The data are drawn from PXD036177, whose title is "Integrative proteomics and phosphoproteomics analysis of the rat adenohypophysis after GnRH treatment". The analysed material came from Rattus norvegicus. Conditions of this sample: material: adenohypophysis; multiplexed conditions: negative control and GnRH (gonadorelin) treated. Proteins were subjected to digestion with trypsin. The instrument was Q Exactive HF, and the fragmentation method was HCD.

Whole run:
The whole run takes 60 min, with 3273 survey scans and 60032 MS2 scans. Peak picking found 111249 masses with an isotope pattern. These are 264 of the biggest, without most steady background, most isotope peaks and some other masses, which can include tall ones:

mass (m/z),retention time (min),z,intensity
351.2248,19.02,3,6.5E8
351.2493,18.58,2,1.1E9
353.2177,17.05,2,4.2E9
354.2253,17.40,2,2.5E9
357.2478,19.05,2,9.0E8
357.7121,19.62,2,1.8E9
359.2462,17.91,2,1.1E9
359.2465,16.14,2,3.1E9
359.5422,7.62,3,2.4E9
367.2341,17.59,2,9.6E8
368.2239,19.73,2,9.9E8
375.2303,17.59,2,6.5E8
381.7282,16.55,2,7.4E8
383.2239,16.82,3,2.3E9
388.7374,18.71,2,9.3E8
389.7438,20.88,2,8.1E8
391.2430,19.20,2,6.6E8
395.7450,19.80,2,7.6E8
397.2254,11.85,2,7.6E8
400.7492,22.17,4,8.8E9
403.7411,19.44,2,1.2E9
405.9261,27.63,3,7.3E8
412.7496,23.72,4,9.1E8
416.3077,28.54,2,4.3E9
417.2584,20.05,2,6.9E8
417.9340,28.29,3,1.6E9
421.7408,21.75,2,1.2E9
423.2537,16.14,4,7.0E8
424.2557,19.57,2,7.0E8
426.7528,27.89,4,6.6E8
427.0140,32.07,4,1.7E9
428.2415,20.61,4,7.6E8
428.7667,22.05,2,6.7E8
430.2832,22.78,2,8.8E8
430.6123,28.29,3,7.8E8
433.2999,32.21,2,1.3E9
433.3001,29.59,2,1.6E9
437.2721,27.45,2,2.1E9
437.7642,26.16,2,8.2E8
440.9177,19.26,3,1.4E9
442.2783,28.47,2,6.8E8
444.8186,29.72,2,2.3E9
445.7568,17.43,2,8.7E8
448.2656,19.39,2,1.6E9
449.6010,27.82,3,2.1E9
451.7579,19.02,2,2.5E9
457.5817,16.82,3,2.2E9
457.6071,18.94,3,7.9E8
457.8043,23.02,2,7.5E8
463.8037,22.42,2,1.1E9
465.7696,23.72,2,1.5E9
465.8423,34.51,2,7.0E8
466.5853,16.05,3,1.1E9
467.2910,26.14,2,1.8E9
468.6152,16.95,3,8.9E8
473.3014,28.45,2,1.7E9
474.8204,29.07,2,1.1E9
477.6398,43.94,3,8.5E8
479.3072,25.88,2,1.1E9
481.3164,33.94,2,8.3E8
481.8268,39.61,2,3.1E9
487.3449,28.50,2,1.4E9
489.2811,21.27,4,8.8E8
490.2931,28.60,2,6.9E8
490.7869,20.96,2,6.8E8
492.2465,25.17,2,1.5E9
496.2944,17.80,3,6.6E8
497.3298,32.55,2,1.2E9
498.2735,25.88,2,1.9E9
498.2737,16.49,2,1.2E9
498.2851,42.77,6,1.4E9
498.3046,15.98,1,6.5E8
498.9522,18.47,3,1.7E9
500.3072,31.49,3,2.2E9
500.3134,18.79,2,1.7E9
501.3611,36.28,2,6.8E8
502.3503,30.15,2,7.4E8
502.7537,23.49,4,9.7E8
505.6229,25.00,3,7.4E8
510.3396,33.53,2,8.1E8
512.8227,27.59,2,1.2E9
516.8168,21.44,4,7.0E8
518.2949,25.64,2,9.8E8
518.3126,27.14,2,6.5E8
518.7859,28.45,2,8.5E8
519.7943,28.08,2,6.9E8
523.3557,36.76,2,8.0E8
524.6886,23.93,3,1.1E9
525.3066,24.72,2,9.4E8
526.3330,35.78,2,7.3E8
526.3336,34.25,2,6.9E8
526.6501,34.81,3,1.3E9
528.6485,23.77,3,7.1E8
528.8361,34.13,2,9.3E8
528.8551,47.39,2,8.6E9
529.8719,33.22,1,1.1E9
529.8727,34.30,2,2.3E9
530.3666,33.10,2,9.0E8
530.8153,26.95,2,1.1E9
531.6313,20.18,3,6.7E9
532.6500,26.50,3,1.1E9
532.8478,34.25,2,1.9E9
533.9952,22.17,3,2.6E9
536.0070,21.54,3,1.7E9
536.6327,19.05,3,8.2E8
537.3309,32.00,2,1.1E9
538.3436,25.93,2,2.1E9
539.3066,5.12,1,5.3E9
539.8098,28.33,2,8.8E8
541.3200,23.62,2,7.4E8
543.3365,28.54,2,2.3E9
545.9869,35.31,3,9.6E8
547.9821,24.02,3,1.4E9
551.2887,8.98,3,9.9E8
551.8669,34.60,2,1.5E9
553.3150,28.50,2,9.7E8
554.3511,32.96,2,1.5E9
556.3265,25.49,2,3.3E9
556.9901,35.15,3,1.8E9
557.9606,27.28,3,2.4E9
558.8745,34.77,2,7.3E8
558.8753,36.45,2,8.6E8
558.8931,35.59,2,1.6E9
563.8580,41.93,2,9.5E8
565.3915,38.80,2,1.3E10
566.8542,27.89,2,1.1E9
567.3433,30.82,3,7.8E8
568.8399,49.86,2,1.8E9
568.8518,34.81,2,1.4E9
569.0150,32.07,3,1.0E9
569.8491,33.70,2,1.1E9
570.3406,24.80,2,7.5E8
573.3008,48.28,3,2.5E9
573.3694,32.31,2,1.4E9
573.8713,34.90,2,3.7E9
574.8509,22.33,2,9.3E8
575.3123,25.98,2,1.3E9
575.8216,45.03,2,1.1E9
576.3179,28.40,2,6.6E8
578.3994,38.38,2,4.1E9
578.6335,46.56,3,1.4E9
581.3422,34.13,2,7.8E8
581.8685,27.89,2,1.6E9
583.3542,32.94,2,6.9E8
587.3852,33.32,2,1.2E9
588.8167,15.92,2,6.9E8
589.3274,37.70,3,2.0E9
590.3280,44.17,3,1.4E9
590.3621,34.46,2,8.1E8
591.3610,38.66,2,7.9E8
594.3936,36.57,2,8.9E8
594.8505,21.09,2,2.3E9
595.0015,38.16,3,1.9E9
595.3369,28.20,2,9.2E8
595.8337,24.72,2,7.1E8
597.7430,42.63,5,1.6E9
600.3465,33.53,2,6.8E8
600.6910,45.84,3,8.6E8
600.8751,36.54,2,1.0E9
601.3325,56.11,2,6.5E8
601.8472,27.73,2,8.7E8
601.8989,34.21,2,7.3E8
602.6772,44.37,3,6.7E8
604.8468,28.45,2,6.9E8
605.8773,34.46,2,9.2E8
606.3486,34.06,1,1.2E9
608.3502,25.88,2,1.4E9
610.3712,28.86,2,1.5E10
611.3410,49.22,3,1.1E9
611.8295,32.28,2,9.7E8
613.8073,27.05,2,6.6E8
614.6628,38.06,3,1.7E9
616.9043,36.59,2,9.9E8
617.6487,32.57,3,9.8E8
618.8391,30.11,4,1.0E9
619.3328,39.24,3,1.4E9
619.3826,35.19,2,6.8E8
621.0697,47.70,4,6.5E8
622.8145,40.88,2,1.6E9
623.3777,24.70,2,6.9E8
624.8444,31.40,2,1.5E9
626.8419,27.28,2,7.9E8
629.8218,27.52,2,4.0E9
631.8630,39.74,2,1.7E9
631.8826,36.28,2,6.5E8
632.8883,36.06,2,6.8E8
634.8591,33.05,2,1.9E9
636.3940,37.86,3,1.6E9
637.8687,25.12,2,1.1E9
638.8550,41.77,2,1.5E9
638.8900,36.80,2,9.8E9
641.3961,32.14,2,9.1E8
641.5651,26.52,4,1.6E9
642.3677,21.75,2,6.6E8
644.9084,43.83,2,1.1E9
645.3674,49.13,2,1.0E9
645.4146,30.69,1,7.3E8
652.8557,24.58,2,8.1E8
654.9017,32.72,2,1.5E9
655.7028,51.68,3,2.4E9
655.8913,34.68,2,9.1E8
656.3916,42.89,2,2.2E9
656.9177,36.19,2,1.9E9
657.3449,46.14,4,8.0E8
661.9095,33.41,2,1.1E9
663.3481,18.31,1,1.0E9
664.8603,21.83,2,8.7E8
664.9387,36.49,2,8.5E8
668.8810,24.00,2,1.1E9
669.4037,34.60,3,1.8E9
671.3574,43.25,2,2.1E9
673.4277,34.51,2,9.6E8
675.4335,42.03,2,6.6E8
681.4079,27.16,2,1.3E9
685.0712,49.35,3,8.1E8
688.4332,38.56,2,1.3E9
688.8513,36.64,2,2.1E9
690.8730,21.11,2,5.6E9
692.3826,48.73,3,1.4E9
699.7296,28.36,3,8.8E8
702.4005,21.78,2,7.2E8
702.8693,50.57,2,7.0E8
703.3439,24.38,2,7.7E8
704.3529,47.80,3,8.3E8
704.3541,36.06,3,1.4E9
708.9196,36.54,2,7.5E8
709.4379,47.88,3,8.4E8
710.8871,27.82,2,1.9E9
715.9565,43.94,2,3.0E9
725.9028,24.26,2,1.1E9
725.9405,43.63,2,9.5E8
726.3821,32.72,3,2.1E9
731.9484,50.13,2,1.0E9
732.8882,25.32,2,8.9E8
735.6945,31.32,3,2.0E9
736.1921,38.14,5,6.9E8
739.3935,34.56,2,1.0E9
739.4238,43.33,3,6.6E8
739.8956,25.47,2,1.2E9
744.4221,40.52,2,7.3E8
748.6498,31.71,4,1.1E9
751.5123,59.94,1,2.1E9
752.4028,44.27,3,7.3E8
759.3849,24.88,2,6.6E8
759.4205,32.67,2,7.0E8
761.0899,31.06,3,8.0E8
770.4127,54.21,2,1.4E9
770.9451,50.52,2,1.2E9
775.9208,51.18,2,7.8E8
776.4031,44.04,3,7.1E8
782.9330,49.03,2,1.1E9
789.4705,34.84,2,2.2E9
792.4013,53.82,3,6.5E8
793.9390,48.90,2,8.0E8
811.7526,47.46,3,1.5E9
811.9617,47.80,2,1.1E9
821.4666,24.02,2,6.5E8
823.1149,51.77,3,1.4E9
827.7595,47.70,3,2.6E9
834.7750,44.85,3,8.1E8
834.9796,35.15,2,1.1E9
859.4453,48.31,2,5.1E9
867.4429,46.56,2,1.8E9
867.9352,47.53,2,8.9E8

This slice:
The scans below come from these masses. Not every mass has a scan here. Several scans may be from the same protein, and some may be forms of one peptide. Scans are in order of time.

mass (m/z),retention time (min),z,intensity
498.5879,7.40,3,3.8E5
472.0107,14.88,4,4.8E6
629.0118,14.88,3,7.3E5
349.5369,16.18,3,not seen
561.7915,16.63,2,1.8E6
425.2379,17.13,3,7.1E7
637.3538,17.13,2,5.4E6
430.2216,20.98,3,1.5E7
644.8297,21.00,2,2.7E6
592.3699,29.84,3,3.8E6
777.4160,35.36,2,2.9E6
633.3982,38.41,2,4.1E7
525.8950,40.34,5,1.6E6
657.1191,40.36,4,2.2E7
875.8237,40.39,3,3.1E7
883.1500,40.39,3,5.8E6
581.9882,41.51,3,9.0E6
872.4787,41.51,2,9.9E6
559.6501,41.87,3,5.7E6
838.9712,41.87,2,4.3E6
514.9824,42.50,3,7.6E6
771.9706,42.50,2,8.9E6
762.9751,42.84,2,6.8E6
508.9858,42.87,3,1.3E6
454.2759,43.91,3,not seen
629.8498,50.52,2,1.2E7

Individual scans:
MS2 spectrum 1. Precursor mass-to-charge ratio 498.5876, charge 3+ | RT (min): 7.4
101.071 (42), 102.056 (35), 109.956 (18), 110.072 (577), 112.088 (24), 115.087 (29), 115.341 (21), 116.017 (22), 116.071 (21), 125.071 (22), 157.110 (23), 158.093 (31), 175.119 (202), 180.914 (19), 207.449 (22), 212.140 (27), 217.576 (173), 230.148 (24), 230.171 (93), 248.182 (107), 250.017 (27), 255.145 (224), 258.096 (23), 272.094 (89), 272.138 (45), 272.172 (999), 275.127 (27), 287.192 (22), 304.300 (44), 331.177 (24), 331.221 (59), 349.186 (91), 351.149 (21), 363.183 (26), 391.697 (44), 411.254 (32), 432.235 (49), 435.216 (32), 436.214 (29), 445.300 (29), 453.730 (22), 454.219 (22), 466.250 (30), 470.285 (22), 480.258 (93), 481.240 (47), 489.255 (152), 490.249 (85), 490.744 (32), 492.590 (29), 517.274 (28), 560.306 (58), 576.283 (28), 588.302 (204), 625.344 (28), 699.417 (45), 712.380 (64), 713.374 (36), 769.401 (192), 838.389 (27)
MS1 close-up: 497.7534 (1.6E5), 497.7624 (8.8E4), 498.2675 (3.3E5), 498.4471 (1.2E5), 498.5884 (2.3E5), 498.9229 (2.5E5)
Interpreted peaks:
| m/z | ion |
|---|---|
| 175.119 | y1 |
| 272.172 | y2 |
| 625.344 | y5 |
| 712.380 | y6 |
| 769.401 | y7 |
| 453.730 | y8++ |
| 331.221 | b1 |
| 588.302 | b3 |
| 363.183 | b4++ |
| 391.697 | b5++ |
| 435.216 | b6++ |
| 157.110 | y1-H2O |
| 158.093 | y1-NH3 |
| 255.145 | y2-NH3 |
| 480.258 | y4-NH3 |
| 560.306 | a3 |
| 492.590 | p-H2O+++ |
| 101.071 | imm(Q) |
| 110.072 | imm(H) |
| 112.088 | imm(R-NH3) |
| 230.171 | intact tag |
Peptide: [TMT6plex]-TPC[Carbamidomethyl]HGSQPQPR (99%)
From: RCG45278, isoform CRA_a (Jcad, A6K9F8)

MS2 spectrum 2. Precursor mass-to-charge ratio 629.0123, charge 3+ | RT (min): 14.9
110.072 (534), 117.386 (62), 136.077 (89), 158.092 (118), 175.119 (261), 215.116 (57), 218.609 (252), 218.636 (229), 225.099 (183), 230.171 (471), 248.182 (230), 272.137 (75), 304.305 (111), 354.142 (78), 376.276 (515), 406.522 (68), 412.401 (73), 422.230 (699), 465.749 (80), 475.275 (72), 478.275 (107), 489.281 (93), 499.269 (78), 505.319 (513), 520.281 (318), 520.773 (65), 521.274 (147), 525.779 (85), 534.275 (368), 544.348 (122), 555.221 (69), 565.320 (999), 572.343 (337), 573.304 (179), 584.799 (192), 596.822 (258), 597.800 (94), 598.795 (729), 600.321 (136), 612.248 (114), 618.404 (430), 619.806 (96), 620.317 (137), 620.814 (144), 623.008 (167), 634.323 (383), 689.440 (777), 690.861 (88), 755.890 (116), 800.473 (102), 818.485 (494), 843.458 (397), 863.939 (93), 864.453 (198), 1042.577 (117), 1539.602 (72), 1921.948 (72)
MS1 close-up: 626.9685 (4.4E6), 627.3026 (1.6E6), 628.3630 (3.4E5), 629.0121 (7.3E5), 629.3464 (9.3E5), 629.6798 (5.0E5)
Interpreted peaks:
| m/z | ion |
|---|---|
| 376.276 | y1 |
| 505.319 | y2 |
| 618.404 | y3 |
| 689.440 | y4 |
| 818.485 | y5 |
| 478.275 | y6++ |
| 1042.577 | y7 |
| 843.458 | b6 |
| 422.230 | b6++ |
| 465.749 | b7++ |
| 534.275 | b8++ |
| 598.795 | b9++ |
| 634.323 | b10++ |
| 690.861 | b11++ |
| 800.473 | y5-H2O |
| 623.008 | p-H2O+++ |
| 225.099 | internal SH |
| 354.142 | internal SHE |
| 110.072 | imm(H) |
| 230.171 | intact tag |
Peptide: [TMT6plex]-RGPTSDSHEALEK[TMT6plex] (99%)
From: TRIO and F-actin binding protein (Triobp, A0ABK0LC42)

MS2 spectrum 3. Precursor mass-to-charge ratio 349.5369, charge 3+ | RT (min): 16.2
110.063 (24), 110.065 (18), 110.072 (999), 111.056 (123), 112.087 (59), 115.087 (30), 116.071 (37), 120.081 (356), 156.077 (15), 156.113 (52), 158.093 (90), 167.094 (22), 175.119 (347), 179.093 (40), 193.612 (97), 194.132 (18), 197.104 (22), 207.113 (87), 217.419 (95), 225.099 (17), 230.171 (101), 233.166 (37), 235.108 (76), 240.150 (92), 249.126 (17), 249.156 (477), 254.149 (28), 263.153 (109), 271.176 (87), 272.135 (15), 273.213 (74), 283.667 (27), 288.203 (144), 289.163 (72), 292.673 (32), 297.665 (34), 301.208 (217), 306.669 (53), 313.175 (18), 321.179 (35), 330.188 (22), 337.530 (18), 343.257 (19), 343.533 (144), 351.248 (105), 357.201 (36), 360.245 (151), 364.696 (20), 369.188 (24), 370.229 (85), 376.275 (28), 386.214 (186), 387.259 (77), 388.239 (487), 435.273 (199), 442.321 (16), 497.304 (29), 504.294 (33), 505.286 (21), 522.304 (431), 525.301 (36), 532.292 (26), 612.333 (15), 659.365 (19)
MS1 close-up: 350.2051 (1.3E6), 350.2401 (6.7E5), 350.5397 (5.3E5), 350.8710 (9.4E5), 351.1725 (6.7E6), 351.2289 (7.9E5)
Interpreted peaks:
| m/z | ion |
|---|---|
| 175.119 | y1 |
| 288.203 | y2 |
| 435.273 | y3 |
| 522.304 | y4 |
| 659.365 | y5 |
| 330.188 | y5++ |
| 301.208 | b1 |
| 388.239 | b2 |
| 525.301 | b3 |
| 263.153 | b3++ |
| 612.333 | b4 |
| 306.669 | b4++ |
| 158.093 | y1-NH3 |
| 271.176 | y2-NH3 |
| 504.294 | y4-H2O |
| 321.179 | y5-H2O++ |
| 364.696 | y6-H2O++ |
| 370.229 | b2-H2O |
| 254.149 | b3-H2O++ |
| 297.665 | b4-H2O++ |
| 273.213 | a1 |
| 360.245 | a2 |
| 497.304 | a3 |
| 343.533 | p-H2O+++ |
| 197.104 | internal SH-CO |
| 207.113 | internal SF-CO |
| 225.099 | internal SH |
| 235.108 | internal SF |
| 110.072 | imm(H) |
| 112.087 | imm(R-NH3) |
| 120.081 | imm(F) |
| 230.171 | intact tag |
Peptide: [TMT6plex]-ASHSFLR (99%)
From: Beta-soluble NSF attachment protein (Napb, P85969)

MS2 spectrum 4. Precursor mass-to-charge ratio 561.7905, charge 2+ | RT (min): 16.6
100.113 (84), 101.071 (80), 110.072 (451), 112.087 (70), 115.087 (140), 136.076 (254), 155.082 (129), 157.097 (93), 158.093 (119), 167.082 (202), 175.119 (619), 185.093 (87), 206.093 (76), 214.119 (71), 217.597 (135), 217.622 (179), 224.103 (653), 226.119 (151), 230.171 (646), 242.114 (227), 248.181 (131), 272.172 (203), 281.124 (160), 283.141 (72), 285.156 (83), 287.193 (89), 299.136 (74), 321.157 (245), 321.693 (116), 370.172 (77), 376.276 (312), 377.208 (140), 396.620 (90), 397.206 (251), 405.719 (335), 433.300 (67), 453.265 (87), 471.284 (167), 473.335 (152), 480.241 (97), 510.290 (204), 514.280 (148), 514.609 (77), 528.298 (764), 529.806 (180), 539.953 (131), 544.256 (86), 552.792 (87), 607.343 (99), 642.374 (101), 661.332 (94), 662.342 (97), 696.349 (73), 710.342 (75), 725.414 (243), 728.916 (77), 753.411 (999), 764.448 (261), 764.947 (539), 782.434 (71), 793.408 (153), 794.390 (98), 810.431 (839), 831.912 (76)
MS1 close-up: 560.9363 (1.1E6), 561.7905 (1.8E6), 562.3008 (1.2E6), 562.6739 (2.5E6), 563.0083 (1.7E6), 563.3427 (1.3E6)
Interpreted peaks: -
Peptide: no peptide assigned

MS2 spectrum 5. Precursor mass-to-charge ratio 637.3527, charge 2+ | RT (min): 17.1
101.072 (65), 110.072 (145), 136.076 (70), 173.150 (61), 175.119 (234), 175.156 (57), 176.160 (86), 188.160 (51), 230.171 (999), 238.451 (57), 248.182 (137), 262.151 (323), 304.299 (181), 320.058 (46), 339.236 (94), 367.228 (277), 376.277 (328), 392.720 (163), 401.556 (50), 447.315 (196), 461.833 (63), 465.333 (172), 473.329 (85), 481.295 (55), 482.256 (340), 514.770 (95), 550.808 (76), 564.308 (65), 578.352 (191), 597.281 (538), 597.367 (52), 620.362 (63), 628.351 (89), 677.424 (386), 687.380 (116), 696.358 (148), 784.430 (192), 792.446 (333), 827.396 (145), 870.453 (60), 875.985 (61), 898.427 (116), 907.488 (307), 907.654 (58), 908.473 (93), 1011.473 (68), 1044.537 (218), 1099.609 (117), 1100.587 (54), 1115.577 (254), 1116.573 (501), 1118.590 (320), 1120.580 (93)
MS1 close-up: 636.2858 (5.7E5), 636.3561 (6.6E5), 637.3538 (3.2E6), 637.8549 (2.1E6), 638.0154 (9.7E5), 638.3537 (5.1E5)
Interpreted peaks:
| m/z | ion |
|---|---|
| 376.277 | y1 |
| 447.315 | y2 |
| 578.352 | y3 |
| 677.424 | y4 |
| 792.446 | y5 |
| 907.488 | y6 |
| 367.228 | b1 |
| 482.256 | b2 |
| 597.281 | b3 |
| 696.358 | b4 |
| 827.396 | b5 |
| 898.427 | b6 |
| 339.236 | a1 |
| 628.351 | p-H2O++ |
| 110.072 | imm(H) |
| 230.171 | intact tag |
Peptide: [TMT6plex]-HDDVMAK[TMT6plex] (99%)
From: 26S proteasome non-ATPase regulatory subunit 1 (Psmd1, O88761)

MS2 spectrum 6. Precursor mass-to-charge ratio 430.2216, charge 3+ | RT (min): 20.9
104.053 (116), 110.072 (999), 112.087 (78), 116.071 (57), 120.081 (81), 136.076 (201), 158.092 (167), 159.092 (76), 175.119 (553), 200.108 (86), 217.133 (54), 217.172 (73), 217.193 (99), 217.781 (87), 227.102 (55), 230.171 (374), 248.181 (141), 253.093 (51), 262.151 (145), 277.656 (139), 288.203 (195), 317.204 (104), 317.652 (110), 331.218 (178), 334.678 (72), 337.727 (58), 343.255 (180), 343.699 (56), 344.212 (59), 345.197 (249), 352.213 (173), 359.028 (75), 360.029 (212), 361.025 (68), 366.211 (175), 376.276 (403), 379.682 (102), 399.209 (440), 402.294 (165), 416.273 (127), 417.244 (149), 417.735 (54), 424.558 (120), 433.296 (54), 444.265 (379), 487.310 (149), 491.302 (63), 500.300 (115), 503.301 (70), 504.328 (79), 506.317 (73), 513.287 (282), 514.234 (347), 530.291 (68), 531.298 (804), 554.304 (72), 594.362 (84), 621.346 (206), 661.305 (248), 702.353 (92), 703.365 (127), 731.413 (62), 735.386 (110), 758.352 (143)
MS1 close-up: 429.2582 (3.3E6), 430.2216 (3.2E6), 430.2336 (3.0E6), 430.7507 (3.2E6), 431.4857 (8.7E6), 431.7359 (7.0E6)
Interpreted peaks:
| m/z | ion |
|---|---|
| 175.119 | y1 |
| 262.151 | y2 |
| 399.209 | y3 |
| 200.108 | y3++ |
| 514.234 | y4 |
| 661.305 | y5 |
| 758.352 | y6 |
| 379.682 | y6++ |
| 345.197 | b1 |
| 444.265 | b2 |
| 531.298 | b3 |
| 158.092 | y1-NH3 |
| 513.287 | b3-H2O |
| 317.204 | a1 |
| 416.273 | a2 |
| 503.301 | a3 |
| 253.093 | internal DH |
| 110.072 | imm(H) |
| 112.087 | imm(R-NH3) |
| 120.081 | imm(F) |
| 230.171 | intact tag |
Peptide: [TMT6plex]-DVSPFDHSR (99%)
From: Tyrosine-protein phosphatase non-receptor type 1 (Ptpn1, P20417)

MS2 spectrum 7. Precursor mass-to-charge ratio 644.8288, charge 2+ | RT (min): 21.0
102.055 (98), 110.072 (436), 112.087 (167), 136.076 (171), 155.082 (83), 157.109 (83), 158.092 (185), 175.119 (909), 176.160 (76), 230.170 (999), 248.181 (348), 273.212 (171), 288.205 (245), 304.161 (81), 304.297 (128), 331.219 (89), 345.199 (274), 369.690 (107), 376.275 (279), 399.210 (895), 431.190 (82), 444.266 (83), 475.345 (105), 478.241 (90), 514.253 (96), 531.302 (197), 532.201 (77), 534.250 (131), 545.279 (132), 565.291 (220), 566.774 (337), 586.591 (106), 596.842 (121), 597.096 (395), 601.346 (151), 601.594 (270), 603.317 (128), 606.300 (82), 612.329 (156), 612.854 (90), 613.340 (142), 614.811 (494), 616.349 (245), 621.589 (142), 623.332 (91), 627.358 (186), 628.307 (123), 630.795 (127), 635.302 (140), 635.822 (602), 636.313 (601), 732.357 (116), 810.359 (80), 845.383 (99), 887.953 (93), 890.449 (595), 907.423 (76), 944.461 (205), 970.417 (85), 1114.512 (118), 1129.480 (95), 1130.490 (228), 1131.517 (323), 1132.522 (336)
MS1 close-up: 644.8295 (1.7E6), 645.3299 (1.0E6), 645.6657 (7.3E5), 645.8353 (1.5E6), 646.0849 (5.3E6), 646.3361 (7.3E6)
The same neutral mass as scan 6, in a different charge state and at about the same time. Recurring here: that scan's b1, b2, b3, y1 and y3.
Interpreted peaks:
| m/z | ion |
|---|---|
| 175.119 | y1 |
| 399.210 | y3 |
| 845.383 | y7 |
| 944.461 | y8 |
| 345.199 | b1 |
| 444.266 | b2 |
| 531.302 | b3 |
| 890.449 | b6 |
| 514.253 | b7++ |
| 157.109 | y1-H2O |
| 158.092 | y1-NH3 |
| 635.822 | p-H2O++ |
| 636.313 | p-NH3++ |
| 110.072 | imm(H) |
| 112.087 | imm(R-NH3) |
| 230.170 | intact tag |
Peptide: [TMT6plex]-DVSPFDHSR (95%)
From: Tyrosine-protein phosphatase non-receptor type 1 (Ptpn1, P20417)

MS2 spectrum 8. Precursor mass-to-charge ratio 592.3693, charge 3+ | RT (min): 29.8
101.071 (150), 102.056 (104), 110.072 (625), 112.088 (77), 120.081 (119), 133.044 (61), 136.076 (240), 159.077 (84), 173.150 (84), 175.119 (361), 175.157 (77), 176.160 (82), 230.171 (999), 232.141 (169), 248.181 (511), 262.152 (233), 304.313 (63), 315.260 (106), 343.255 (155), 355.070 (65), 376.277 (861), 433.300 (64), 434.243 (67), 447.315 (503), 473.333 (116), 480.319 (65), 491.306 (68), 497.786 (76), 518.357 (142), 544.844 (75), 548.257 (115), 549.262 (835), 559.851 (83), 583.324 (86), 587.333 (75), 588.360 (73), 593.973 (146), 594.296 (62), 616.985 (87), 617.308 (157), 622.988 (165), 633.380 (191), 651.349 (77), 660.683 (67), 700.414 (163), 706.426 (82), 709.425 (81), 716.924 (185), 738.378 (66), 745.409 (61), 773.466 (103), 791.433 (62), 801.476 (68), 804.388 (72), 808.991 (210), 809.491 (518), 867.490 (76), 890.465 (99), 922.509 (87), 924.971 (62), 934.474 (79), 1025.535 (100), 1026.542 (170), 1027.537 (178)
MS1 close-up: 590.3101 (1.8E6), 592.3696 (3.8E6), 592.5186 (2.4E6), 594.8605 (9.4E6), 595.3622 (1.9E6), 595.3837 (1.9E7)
Interpreted peaks:
| m/z | ion |
|---|---|
| 376.277 | y1 |
| 491.306 | y2 |
| 716.924 | y9++ |
| 343.255 | b1 |
| 588.360 | b4 |
| 700.414 | b9++ |
| 315.260 | a1 |
| 473.333 | a3 |
| 102.056 | imm(E) |
| 230.171 | intact tag |
Peptide: [TMT6plex]-IGTSPLK[TMT6plex]EDK[TMT6plex] (90%)
From: Inositol 1,4,5-trisphosphate-gated calcium channel ITPR1 (Itpr1, P29994)

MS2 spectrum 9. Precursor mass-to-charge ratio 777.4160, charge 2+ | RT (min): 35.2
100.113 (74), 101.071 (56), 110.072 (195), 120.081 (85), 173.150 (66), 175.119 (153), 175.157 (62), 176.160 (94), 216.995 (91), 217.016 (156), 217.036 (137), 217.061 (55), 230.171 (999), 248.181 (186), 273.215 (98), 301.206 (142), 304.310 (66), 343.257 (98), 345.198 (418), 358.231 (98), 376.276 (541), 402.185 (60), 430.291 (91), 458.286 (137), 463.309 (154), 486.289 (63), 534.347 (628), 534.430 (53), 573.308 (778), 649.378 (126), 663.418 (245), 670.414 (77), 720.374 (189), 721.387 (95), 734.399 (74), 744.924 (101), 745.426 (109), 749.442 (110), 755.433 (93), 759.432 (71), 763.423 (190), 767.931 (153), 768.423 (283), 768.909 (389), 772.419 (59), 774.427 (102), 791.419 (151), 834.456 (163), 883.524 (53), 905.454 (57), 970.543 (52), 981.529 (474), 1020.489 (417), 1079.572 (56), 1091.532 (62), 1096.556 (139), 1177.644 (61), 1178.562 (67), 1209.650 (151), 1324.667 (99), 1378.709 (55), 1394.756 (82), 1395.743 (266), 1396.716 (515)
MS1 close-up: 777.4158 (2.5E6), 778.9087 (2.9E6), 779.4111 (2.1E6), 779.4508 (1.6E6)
Interpreted peaks:
| m/z | ion |
|---|---|
| 376.276 | y1 |
| 463.309 | y2 |
| 534.347 | y3 |
| 649.378 | y4 |
| 763.423 | y5 |
| 834.456 | y6 |
| 981.529 | y7 |
| 1096.556 | y8 |
| 1209.650 | y9 |
| 345.198 | b1 |
| 458.286 | b2 |
| 573.308 | b3 |
| 720.374 | b4 |
| 791.419 | b5 |
| 905.454 | b6 |
| 1020.489 | b7 |
| 1091.532 | b8 |
| 1178.562 | b9 |
| 430.291 | a2 |
| 768.423 | p-H2O++ |
| 768.909 | p-NH3++ |
| 120.081 | imm(F) |
| 230.171 | intact tag |
Peptide: [TMT6plex]-DLDFANDASK[TMT6plex] (99%)
From: Inositol 1,4,5-trisphosphate-gated calcium channel ITPR1 (Itpr1, P29994)

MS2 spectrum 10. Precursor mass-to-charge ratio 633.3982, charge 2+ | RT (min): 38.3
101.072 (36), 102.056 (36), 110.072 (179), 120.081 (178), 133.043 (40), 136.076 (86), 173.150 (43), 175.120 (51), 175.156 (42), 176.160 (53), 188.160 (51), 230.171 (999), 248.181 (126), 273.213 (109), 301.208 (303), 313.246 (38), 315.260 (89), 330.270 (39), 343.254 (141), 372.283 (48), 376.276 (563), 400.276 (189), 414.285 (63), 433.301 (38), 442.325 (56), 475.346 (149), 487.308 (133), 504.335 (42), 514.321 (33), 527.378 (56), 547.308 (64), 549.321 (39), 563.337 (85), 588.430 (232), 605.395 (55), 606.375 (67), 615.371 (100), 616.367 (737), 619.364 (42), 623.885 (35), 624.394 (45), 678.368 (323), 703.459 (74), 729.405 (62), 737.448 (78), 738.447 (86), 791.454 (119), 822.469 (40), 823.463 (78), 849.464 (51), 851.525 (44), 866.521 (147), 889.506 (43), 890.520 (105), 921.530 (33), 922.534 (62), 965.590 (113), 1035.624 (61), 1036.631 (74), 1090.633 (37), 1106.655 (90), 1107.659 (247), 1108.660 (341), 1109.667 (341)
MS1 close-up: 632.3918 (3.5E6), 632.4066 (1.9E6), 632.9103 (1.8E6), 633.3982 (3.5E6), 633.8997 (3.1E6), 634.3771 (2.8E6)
Interpreted peaks: -
Peptide: no confident match

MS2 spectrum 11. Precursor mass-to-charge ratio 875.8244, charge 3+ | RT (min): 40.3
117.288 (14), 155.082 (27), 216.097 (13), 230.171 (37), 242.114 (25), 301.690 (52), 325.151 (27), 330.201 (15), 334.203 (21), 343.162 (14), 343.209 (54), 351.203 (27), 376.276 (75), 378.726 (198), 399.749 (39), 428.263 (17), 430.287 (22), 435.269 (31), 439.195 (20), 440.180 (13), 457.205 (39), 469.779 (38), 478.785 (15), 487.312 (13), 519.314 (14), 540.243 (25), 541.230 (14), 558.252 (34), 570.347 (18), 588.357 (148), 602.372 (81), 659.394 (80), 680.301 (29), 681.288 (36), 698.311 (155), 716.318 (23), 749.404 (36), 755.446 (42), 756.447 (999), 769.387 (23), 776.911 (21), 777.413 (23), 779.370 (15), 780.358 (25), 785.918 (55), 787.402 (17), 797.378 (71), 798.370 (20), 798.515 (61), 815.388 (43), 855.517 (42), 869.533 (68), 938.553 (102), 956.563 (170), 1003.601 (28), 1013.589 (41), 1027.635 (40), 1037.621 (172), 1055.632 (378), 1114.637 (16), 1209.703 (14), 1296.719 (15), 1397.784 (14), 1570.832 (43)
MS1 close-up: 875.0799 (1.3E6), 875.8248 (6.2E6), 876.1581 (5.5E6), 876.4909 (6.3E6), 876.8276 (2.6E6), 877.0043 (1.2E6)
Interpreted peaks:
| m/z | ion |
|---|---|
| 376.276 | y1 |
| 602.372 | y3 |
| 301.690 | y3++ |
| 659.394 | y4 |
| 330.201 | y4++ |
| 756.447 | y5 |
| 378.726 | y5++ |
| 855.517 | y6 |
| 428.263 | y6++ |
| 478.785 | y7++ |
| 1013.589 | y8 |
| 1114.637 | y9 |
| 1570.832 | y14 |
| 785.918 | y14++ |
| 430.287 | b2 |
| 487.312 | b3 |
| 588.357 | b4 |
| 869.533 | b7 |
| 956.563 | b8 |
| 1055.632 | b9 |
| 1209.703 | b11 |
| 1397.784 | b13 |
| 469.779 | y7-H2O++ |
| 776.911 | y14-H2O++ |
| 777.413 | y14-NH3++ |
| 570.347 | b4-H2O |
| 938.553 | b8-H2O |
| 1037.621 | b9-H2O |
| 1027.635 | a9 |
| 155.082 | internal PG |
| 216.097 | internal TN |
| 242.114 | internal PGS |
| 343.162 | internal PGST |
| 351.203 | internal VPGP |
| 457.205 | internal PGSTN |
| 558.252 | internal PGSTNT |
| 230.171 | intact tag |
Peptide: [TMT6plex]-TVGTPIASVPGSTNTGTVPGPEK[TMT6plex] (99%)
From: 26S proteasome non-ATPase regulatory subunit 1 (Psmd1, O88761)

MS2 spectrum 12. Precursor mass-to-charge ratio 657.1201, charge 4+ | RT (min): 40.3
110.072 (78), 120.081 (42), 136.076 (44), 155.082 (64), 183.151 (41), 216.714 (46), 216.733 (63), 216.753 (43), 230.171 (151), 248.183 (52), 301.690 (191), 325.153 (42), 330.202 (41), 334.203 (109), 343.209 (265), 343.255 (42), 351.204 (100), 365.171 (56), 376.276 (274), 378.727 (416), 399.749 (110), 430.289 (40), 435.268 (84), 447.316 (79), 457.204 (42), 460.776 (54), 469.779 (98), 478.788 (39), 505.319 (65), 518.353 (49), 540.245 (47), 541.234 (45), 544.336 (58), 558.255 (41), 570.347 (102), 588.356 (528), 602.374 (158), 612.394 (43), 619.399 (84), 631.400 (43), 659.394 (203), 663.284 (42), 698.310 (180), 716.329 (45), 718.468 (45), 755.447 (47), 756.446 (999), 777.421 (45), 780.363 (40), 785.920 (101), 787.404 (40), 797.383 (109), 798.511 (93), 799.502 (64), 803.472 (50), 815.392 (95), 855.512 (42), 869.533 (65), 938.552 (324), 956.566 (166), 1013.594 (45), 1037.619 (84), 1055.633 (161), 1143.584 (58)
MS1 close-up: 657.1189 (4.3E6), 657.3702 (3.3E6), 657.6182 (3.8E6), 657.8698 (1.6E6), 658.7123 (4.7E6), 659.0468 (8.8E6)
Same neutral mass as scan 11, at another charge and at about the same time. Recurring here: scan 11's y4, y4++, y5, y5++, y6, y7++, y8 and y14++.
Interpreted peaks:
| m/z | ion |
|---|---|
| 376.276 | y1 |
| 505.319 | y2 |
| 602.374 | y3 |
| 301.690 | y3++ |
| 659.394 | y4 |
| 330.202 | y4++ |
| 756.446 | y5 |
| 378.727 | y5++ |
| 855.512 | y6 |
| 478.788 | y7++ |
| 1013.594 | y8 |
| 785.920 | y14++ |
| 430.289 | b2 |
| 588.356 | b4 |
| 869.533 | b7 |
| 956.566 | b8 |
| 1055.633 | b9 |
| 469.779 | y7-H2O++ |
| 570.347 | b4-H2O |
| 938.552 | b8-H2O |
| 1037.619 | b9-H2O |
| 155.082 | internal PG |
| 351.204 | internal VPGP |
| 457.204 | internal PGSTN |
| 558.255 | internal PGSTNT |
| 230.171 | intact tag |
Peptide: [TMT6plex]-TVGTPIASVPGSTNTGTVPGPEK[TMT6plex] (99%)
From: 26S proteasome non-ATPase regulatory subunit 1 (Psmd1, O88761)

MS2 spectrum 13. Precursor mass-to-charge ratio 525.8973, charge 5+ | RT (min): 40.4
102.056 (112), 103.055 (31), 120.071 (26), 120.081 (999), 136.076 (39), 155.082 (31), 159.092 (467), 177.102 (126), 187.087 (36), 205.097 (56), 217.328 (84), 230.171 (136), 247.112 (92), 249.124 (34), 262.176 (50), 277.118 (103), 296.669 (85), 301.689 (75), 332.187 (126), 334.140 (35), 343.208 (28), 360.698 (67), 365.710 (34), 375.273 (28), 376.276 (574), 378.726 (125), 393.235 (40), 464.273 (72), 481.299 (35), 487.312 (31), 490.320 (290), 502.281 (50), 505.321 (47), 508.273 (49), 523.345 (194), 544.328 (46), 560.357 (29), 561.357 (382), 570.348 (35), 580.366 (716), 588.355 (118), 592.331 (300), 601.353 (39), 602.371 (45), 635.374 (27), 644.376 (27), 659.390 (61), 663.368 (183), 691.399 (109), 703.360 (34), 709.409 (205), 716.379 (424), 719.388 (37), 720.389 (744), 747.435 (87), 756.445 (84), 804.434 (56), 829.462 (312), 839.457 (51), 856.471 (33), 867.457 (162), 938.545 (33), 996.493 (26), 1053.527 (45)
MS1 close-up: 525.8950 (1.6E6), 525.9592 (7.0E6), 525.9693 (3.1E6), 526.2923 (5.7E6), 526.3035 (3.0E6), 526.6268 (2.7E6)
Same neutral mass as scan 12, in a different charge state and at about the same time. The peaks in common include scan 12's b4, y1, y2, y3, y3++, y4, y5 and y5++.
Interpreted peaks:
| m/z | ion |
|---|---|
| 376.276 | y1 |
| 505.321 | y2 |
| 602.371 | y3 |
| 301.689 | y3++ |
| 659.390 | y4 |
| 756.445 | y5 |
| 378.726 | y5++ |
| 487.312 | b3 |
| 588.355 | b4 |
| 570.348 | b4-H2O |
| 938.545 | b8-H2O |
| 560.357 | a4 |
| 102.056 | imm(E) |
| 230.171 | intact tag |
Peptide: [TMT6plex]-TVGTPIASVPGSTNTGTVPGPEK[TMT6plex] (90%)
From: 26S proteasome non-ATPase regulatory subunit 1 (Psmd1, O88761)

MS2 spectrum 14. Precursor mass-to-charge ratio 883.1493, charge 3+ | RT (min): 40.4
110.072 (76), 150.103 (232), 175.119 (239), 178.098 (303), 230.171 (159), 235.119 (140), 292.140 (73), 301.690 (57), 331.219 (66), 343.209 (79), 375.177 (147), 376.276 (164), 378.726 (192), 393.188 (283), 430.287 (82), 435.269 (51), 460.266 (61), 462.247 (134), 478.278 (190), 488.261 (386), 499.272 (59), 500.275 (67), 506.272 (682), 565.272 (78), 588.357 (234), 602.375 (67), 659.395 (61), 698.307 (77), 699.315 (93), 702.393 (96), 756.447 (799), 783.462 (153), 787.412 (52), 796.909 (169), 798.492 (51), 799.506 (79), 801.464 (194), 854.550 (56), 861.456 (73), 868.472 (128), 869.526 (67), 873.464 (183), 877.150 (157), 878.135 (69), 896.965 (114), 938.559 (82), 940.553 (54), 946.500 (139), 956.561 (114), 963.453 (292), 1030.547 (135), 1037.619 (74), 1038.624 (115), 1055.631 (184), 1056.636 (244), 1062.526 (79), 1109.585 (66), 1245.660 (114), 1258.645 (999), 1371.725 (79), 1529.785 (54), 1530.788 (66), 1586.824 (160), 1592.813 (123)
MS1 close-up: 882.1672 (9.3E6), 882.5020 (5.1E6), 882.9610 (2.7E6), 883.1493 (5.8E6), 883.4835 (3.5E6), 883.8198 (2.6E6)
Interpreted peaks: -
Peptide: no confident match

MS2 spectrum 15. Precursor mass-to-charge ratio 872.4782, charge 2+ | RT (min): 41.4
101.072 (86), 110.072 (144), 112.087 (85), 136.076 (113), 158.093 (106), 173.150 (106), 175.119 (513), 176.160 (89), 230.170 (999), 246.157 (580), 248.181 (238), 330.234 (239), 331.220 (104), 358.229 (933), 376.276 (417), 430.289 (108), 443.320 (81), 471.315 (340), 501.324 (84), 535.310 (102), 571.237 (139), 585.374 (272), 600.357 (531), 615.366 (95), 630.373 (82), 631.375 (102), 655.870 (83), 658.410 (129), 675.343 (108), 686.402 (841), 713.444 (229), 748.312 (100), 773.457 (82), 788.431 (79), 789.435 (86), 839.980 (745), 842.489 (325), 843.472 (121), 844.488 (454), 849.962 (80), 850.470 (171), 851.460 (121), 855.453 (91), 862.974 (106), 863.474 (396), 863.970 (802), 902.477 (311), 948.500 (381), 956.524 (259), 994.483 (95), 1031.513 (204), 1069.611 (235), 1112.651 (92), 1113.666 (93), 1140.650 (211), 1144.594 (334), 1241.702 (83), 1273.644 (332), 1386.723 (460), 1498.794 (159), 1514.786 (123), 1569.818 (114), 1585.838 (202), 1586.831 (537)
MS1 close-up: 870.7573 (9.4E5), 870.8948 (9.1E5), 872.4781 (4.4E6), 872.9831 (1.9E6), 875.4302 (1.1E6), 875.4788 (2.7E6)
Interpreted peaks:
| m/z | ion |
|---|---|
| 175.119 | y1 |
| 246.157 | y2 |
| 675.343 | y6 |
| 788.431 | y7 |
| 902.477 | y8 |
| 1031.513 | y9 |
| 1144.594 | y10 |
| 1273.644 | y11 |
| 1386.723 | y12 |
| 358.229 | b1 |
| 471.315 | b2 |
| 600.357 | b3 |
| 713.444 | b4 |
| 842.489 | b5 |
| 956.524 | b6 |
| 1069.611 | b7 |
| 1140.650 | b8 |
| 1241.702 | b9 |
| 1498.794 | b11 |
| 1569.818 | b12 |
| 158.093 | y1-NH3 |
| 330.234 | a1 |
| 443.320 | a2 |
| 1112.651 | a8 |
| 863.474 | p-H2O++ |
| 863.970 | p-NH3++ |
| 101.072 | imm(Q) |
| 112.087 | imm(R-NH3) |
| 230.170 | intact tag |
Peptide: [TMT6plex]-QLELENLATQEAR (99%)
From: Tyrosine-protein phosphatase non-receptor type 1 (Ptpn1, P20417)

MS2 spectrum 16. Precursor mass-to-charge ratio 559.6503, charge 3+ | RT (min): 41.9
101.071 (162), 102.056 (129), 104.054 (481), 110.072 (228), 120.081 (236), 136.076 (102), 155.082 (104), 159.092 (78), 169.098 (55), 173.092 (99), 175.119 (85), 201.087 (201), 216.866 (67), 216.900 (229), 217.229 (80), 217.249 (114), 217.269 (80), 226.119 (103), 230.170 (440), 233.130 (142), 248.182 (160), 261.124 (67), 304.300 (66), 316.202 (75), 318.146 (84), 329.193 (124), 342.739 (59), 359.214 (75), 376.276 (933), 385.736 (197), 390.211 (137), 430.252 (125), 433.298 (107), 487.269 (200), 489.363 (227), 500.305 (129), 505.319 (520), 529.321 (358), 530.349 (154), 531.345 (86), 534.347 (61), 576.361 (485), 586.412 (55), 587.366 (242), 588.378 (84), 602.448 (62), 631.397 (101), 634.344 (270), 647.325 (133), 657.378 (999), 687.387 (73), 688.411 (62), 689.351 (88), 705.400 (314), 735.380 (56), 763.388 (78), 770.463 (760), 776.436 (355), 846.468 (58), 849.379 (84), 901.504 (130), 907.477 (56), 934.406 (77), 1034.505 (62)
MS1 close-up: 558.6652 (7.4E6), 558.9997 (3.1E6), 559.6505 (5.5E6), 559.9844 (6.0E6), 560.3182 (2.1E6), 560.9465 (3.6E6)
Interpreted peaks:
| m/z | ion |
|---|---|
| 376.276 | y1 |
| 505.319 | y2 |
| 576.361 | y3 |
| 705.400 | y4 |
| 776.436 | y5 |
| 907.477 | y6 |
| 359.214 | b1 |
| 430.252 | b2 |
| 529.321 | b3 |
| 657.378 | b4 |
| 770.463 | b5 |
| 901.504 | b6 |
| 687.387 | y4-H2O |
| 173.092 | internal AE-CO |
| 201.087 | internal AE |
| 101.071 | imm(Q) |
| 102.056 | imm(E) |
| 104.054 | imm(M) |
| 230.170 | intact tag |
Peptide: [TMT6plex]-EAVQLMAEAEK[TMT6plex] (99%)
From: Beta-soluble NSF attachment protein (Napb, P85969)

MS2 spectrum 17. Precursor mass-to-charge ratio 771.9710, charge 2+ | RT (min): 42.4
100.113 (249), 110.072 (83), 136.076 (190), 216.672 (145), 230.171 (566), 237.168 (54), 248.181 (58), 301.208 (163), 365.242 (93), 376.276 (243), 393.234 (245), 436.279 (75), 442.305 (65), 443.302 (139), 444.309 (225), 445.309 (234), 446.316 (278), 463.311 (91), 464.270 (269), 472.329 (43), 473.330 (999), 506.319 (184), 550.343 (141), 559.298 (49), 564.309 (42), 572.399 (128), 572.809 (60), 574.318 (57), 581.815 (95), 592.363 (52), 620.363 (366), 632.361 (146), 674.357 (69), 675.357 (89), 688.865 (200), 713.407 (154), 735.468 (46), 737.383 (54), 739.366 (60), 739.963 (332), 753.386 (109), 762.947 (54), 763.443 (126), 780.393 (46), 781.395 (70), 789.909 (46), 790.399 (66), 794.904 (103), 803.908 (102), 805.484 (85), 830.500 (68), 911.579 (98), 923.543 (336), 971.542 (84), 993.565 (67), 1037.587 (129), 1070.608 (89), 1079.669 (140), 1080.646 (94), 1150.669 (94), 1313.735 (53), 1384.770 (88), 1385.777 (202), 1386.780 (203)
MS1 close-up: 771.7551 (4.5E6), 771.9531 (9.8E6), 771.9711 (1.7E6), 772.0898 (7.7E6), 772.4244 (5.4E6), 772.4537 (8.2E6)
Interpreted peaks:
| m/z | ion |
|---|---|
| 376.276 | y1 |
| 473.330 | y2 |
| 572.399 | y3 |
| 911.579 | y6 |
| 1079.669 | y8 |
| 301.208 | b1 |
| 464.270 | b2 |
| 632.361 | b4 |
| 971.542 | b7 |
| 1070.608 | b8 |
| 436.279 | a2 |
| 136.076 | imm(Y) |
| 230.171 | intact tag |
Peptide: [TMT6plex]-AYPAPLEVPK[TMT6plex] (99%)
From: 26S proteasome non-ATPase regulatory subunit 1 (Psmd1, O88761)

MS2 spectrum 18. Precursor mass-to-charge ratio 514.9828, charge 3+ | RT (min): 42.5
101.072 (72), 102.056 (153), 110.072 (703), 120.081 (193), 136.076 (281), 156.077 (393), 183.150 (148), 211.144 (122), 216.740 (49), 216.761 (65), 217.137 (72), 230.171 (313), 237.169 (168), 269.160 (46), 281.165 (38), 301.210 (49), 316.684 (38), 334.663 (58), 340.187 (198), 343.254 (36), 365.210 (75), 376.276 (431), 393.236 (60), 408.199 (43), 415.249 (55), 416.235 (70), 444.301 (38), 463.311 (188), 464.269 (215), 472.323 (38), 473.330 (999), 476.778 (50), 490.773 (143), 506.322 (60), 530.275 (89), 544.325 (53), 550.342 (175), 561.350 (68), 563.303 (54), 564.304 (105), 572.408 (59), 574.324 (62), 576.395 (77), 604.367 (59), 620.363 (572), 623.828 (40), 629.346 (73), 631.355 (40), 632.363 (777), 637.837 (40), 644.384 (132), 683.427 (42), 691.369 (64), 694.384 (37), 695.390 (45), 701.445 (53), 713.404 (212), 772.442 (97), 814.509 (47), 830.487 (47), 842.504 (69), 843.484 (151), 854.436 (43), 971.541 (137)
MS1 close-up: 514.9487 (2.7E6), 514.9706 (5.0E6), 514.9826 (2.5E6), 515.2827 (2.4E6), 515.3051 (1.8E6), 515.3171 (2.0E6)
Same neutral mass as scan 17, at another charge and at about the same time. Recurring here: that scan's b1, b2, b4, b7, y1, y2 and y3.
Interpreted peaks:
| m/z | ion |
|---|---|
| 376.276 | y1 |
| 473.330 | y2 |
| 237.169 | y2++ |
| 572.408 | y3 |
| 701.445 | y4 |
| 814.509 | y5 |
| 301.210 | b1 |
| 464.269 | b2 |
| 632.363 | b4 |
| 842.504 | b6 |
| 971.541 | b7 |
| 683.427 | y4-H2O |
| 604.367 | a4 |
| 340.187 | internal PLE |
| 102.056 | imm(E) |
| 136.076 | imm(Y) |
| 230.171 | intact tag |
Peptide: [TMT6plex]-AYPAPLEVPK[TMT6plex] (99%)
From: 26S proteasome non-ATPase regulatory subunit 1 (Psmd1, O88761)

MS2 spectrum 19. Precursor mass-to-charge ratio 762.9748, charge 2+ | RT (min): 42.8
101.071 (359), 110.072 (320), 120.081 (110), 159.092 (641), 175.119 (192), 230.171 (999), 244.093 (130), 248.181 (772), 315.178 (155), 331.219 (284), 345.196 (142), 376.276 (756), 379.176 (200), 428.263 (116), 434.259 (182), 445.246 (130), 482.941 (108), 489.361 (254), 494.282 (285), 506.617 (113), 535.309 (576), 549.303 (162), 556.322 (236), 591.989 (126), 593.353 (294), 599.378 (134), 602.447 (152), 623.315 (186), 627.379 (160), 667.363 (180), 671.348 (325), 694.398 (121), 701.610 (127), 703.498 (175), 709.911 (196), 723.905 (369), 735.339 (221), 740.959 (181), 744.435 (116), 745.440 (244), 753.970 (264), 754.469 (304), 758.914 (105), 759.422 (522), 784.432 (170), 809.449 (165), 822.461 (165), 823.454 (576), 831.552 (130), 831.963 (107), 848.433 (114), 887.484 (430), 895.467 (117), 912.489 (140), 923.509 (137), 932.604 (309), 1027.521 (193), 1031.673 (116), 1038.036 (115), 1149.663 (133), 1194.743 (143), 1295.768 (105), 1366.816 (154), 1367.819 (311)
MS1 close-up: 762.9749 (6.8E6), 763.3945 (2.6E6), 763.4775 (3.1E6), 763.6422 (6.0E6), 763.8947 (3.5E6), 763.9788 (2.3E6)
Interpreted peaks:
| m/z | ion |
|---|---|
| 376.276 | y1 |
| 489.361 | y2 |
| 602.447 | y3 |
| 703.498 | y4 |
| 831.552 | y5 |
| 932.604 | y6 |
| 1031.673 | y7 |
| 1194.743 | y8 |
| 331.219 | b1 |
| 494.282 | b2 |
| 593.353 | b3 |
| 694.398 | b4 |
| 822.461 | b5 |
| 923.509 | b6 |
| 1149.663 | b8 |
| 753.970 | p-H2O++ |
| 754.469 | p-NH3++ |
| 101.071 | imm(Q) |
| 230.171 | intact tag |
Peptide: [TMT6plex]-TYVTQTLLK[TMT6plex] (99%)
From: Origin recognition complex subunit 5 (Orc5, A0A0G2K6D6)

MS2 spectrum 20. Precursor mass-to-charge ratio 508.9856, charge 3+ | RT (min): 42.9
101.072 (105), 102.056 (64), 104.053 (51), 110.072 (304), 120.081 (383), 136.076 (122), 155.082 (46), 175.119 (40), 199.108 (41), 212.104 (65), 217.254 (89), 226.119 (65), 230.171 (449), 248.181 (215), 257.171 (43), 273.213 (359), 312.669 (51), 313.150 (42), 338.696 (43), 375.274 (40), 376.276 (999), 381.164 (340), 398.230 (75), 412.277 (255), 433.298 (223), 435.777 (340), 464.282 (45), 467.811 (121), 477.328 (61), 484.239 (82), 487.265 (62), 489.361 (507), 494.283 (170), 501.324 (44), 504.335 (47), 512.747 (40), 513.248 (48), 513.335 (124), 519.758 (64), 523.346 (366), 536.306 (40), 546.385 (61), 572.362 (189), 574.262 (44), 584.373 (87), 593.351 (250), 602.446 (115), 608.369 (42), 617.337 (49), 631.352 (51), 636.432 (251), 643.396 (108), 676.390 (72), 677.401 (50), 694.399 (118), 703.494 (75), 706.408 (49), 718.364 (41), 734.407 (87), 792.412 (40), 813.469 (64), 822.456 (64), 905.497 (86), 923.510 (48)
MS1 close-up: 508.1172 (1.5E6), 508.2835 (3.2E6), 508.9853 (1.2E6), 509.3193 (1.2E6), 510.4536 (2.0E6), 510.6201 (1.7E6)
The same neutral mass as scan 19, at another charge and at about the same time. The peaks in common include scan 19's b3, b4, b5, b6, y1, y2, y3 and y4.
Interpreted peaks:
| m/z | ion |
|---|---|
| 376.276 | y1 |
| 489.361 | y2 |
| 602.446 | y3 |
| 703.494 | y4 |
| 494.283 | b2 |
| 593.351 | b3 |
| 694.399 | b4 |
| 822.456 | b5 |
| 923.510 | b6 |
| 676.390 | b4-H2O |
| 905.497 | b6-H2O |
| 101.072 | imm(Q) |
| 136.076 | imm(Y) |
| 230.171 | intact tag |
Peptide: [TMT6plex]-TYVTQTLLK[TMT6plex] (99%)
From: Origin recognition complex subunit 5 (Orc5, A0A0G2K6D6)

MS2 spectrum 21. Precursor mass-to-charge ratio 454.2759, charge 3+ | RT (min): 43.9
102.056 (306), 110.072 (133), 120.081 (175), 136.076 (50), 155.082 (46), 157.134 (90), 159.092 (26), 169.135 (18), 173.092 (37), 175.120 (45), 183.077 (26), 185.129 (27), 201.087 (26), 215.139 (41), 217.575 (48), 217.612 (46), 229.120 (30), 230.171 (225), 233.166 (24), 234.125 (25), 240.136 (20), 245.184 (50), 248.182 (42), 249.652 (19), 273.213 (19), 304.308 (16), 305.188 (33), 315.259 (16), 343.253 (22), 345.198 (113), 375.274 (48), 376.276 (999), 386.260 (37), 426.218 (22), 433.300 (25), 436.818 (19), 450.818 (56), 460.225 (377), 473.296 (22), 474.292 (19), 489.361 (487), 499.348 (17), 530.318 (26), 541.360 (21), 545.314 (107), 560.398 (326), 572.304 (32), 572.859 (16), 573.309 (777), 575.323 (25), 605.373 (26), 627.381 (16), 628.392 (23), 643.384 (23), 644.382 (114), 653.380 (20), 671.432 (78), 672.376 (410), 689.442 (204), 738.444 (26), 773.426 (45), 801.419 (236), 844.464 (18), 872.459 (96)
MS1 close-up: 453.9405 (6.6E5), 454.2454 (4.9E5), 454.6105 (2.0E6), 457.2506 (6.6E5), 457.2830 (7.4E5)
Interpreted peaks:
| m/z | ion |
|---|---|
| 376.276 | y1 |
| 489.361 | y2 |
| 245.184 | y2++ |
| 560.398 | y3 |
| 689.442 | y4 |
| 343.253 | b1 |
| 672.376 | b4 |
| 801.419 | b5 |
| 872.459 | b6 |
| 671.432 | y4-H2O |
| 315.259 | a1 |
| 644.382 | a4 |
| 773.426 | a5 |
| 844.464 | a6 |
| 157.134 | internal AI-CO |
| 173.092 | internal EA-CO |
| 183.077 | internal EA-H2O |
| 185.129 | internal AI |
| 201.087 | internal EA |
| 102.056 | imm(E) |
| 230.171 | intact tag |
Peptide: [TMT6plex]-IEAEEAIK[TMT6plex] (70%)
From: ELAV-like protein (rCG_53485, A6JRF8) (or a close relative), if the peptide is right

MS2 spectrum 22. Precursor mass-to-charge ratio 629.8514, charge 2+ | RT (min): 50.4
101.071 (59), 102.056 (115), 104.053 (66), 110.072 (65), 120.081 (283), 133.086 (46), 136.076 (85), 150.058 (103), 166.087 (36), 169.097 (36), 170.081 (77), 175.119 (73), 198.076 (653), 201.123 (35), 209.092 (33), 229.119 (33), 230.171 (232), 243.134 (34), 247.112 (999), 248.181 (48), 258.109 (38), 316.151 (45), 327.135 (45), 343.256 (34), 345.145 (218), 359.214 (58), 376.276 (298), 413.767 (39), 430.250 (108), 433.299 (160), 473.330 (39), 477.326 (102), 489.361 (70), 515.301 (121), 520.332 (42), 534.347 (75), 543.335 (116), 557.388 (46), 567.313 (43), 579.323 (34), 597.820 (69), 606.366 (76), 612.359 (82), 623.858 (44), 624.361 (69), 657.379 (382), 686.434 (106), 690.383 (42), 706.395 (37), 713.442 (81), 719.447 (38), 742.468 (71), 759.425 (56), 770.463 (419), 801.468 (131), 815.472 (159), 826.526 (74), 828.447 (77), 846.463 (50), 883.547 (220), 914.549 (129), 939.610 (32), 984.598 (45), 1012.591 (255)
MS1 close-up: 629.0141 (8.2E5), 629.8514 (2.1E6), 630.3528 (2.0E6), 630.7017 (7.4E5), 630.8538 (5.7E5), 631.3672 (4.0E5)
Interpreted peaks:
| m/z | ion |
|---|---|
| 150.058 | y1 |
| 247.112 | y2 |
| 359.214 | b1 |
| 430.250 | b2 |
| 543.335 | b3 |
| 657.379 | b4 |
| 770.463 | b5 |
| 883.547 | b6 |
| 1012.591 | b7 |
| 742.468 | a5 |
| 984.598 | a7 |
| 102.056 | imm(E) |
| 104.053 | imm(M) |
| 230.171 | intact tag |
Peptide: [TMT6plex]-EAINLLEPM (99%)
From: 26S proteasome non-ATPase regulatory subunit 1 (Psmd1, O88761)

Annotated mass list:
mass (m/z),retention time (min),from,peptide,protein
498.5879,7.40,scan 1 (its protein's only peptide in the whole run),[TMT6plex]-TPC[Carbamidomethyl]HGSQPQPR,Jcad (rests on one peptide)
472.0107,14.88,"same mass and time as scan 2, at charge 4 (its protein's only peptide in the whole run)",[TMT6plex]-RGPTSDSHEALEK[TMT6plex],Triobp (rests on one peptide)
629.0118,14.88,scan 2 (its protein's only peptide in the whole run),[TMT6plex]-RGPTSDSHEALEK[TMT6plex],Triobp (rests on one peptide)
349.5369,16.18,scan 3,[TMT6plex]-ASHSFLR,Napb
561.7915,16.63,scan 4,unknown,-
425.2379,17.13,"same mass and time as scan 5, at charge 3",[TMT6plex]-HDDVMAK[TMT6plex],Psmd1
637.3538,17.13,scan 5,[TMT6plex]-HDDVMAK[TMT6plex],Psmd1
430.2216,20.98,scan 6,[TMT6plex]-DVSPFDHSR,Ptpn1
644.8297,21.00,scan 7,[TMT6plex]-DVSPFDHSR,Ptpn1
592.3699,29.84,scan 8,[TMT6plex]-IGTSPLK[TMT6plex]EDK[TMT6plex],Itpr1
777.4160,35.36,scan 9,[TMT6plex]-DLDFANDASK[TMT6plex],Itpr1
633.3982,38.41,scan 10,unknown,-
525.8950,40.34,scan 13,[TMT6plex]-TVGTPIASVPGSTNTGTVPGPEK[TMT6plex],Psmd1
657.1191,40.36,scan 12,[TMT6plex]-TVGTPIASVPGSTNTGTVPGPEK[TMT6plex],Psmd1
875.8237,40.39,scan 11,[TMT6plex]-TVGTPIASVPGSTNTGTVPGPEK[TMT6plex],Psmd1
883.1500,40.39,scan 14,unknown,-
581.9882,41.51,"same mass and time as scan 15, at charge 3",[TMT6plex]-QLELENLATQEAR,Ptpn1
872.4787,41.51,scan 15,[TMT6plex]-QLELENLATQEAR,Ptpn1
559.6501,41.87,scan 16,[TMT6plex]-EAVQLMAEAEK[TMT6plex],Napb
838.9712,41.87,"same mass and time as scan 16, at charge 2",[TMT6plex]-EAVQLMAEAEK[TMT6plex],Napb
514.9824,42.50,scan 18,[TMT6plex]-AYPAPLEVPK[TMT6plex],Psmd1
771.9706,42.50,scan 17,[TMT6plex]-AYPAPLEVPK[TMT6plex],Psmd1
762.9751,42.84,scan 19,[TMT6plex]-TYVTQTLLK[TMT6plex],Orc5
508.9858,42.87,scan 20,[TMT6plex]-TYVTQTLLK[TMT6plex],Orc5
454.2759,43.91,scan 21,[TMT6plex]-IEAEEAIK[TMT6plex] (uncertain),"ELAV-like protein (A6JRF8) (or a close relative), if the peptide is right"
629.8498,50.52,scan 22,[TMT6plex]-EAINLLEPM,Psmd1

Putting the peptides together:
- Scans 3 and 16: 2 peptides of Beta-soluble NSF attachment protein (Napb, P85969). These scans cover residues 9-19 and 23-29 of its 297 residues.
- Scans 5, 11, 12, 13, 17, 18 and 22: 4 peptides of 26S proteasome non-ATPase regulatory subunit 1 (Psmd1, O88761). These scans cover residues 270-292, 667-675, 721-727 and 812-821 of its 953 residues.
- Scans 6, 7 and 15: 2 peptides of Tyrosine-protein phosphatase non-receptor type 1 (Ptpn1, P20417). These scans cover residues 48-56 and 157-169 of its 432 residues.
- Scans 8 and 9: 2 peptides of Inositol 1,4,5-trisphosphate-gated calcium channel ITPR1 (Itpr1, P29994). These scans cover residues 418-427 and 442-451 of its 2750 residues.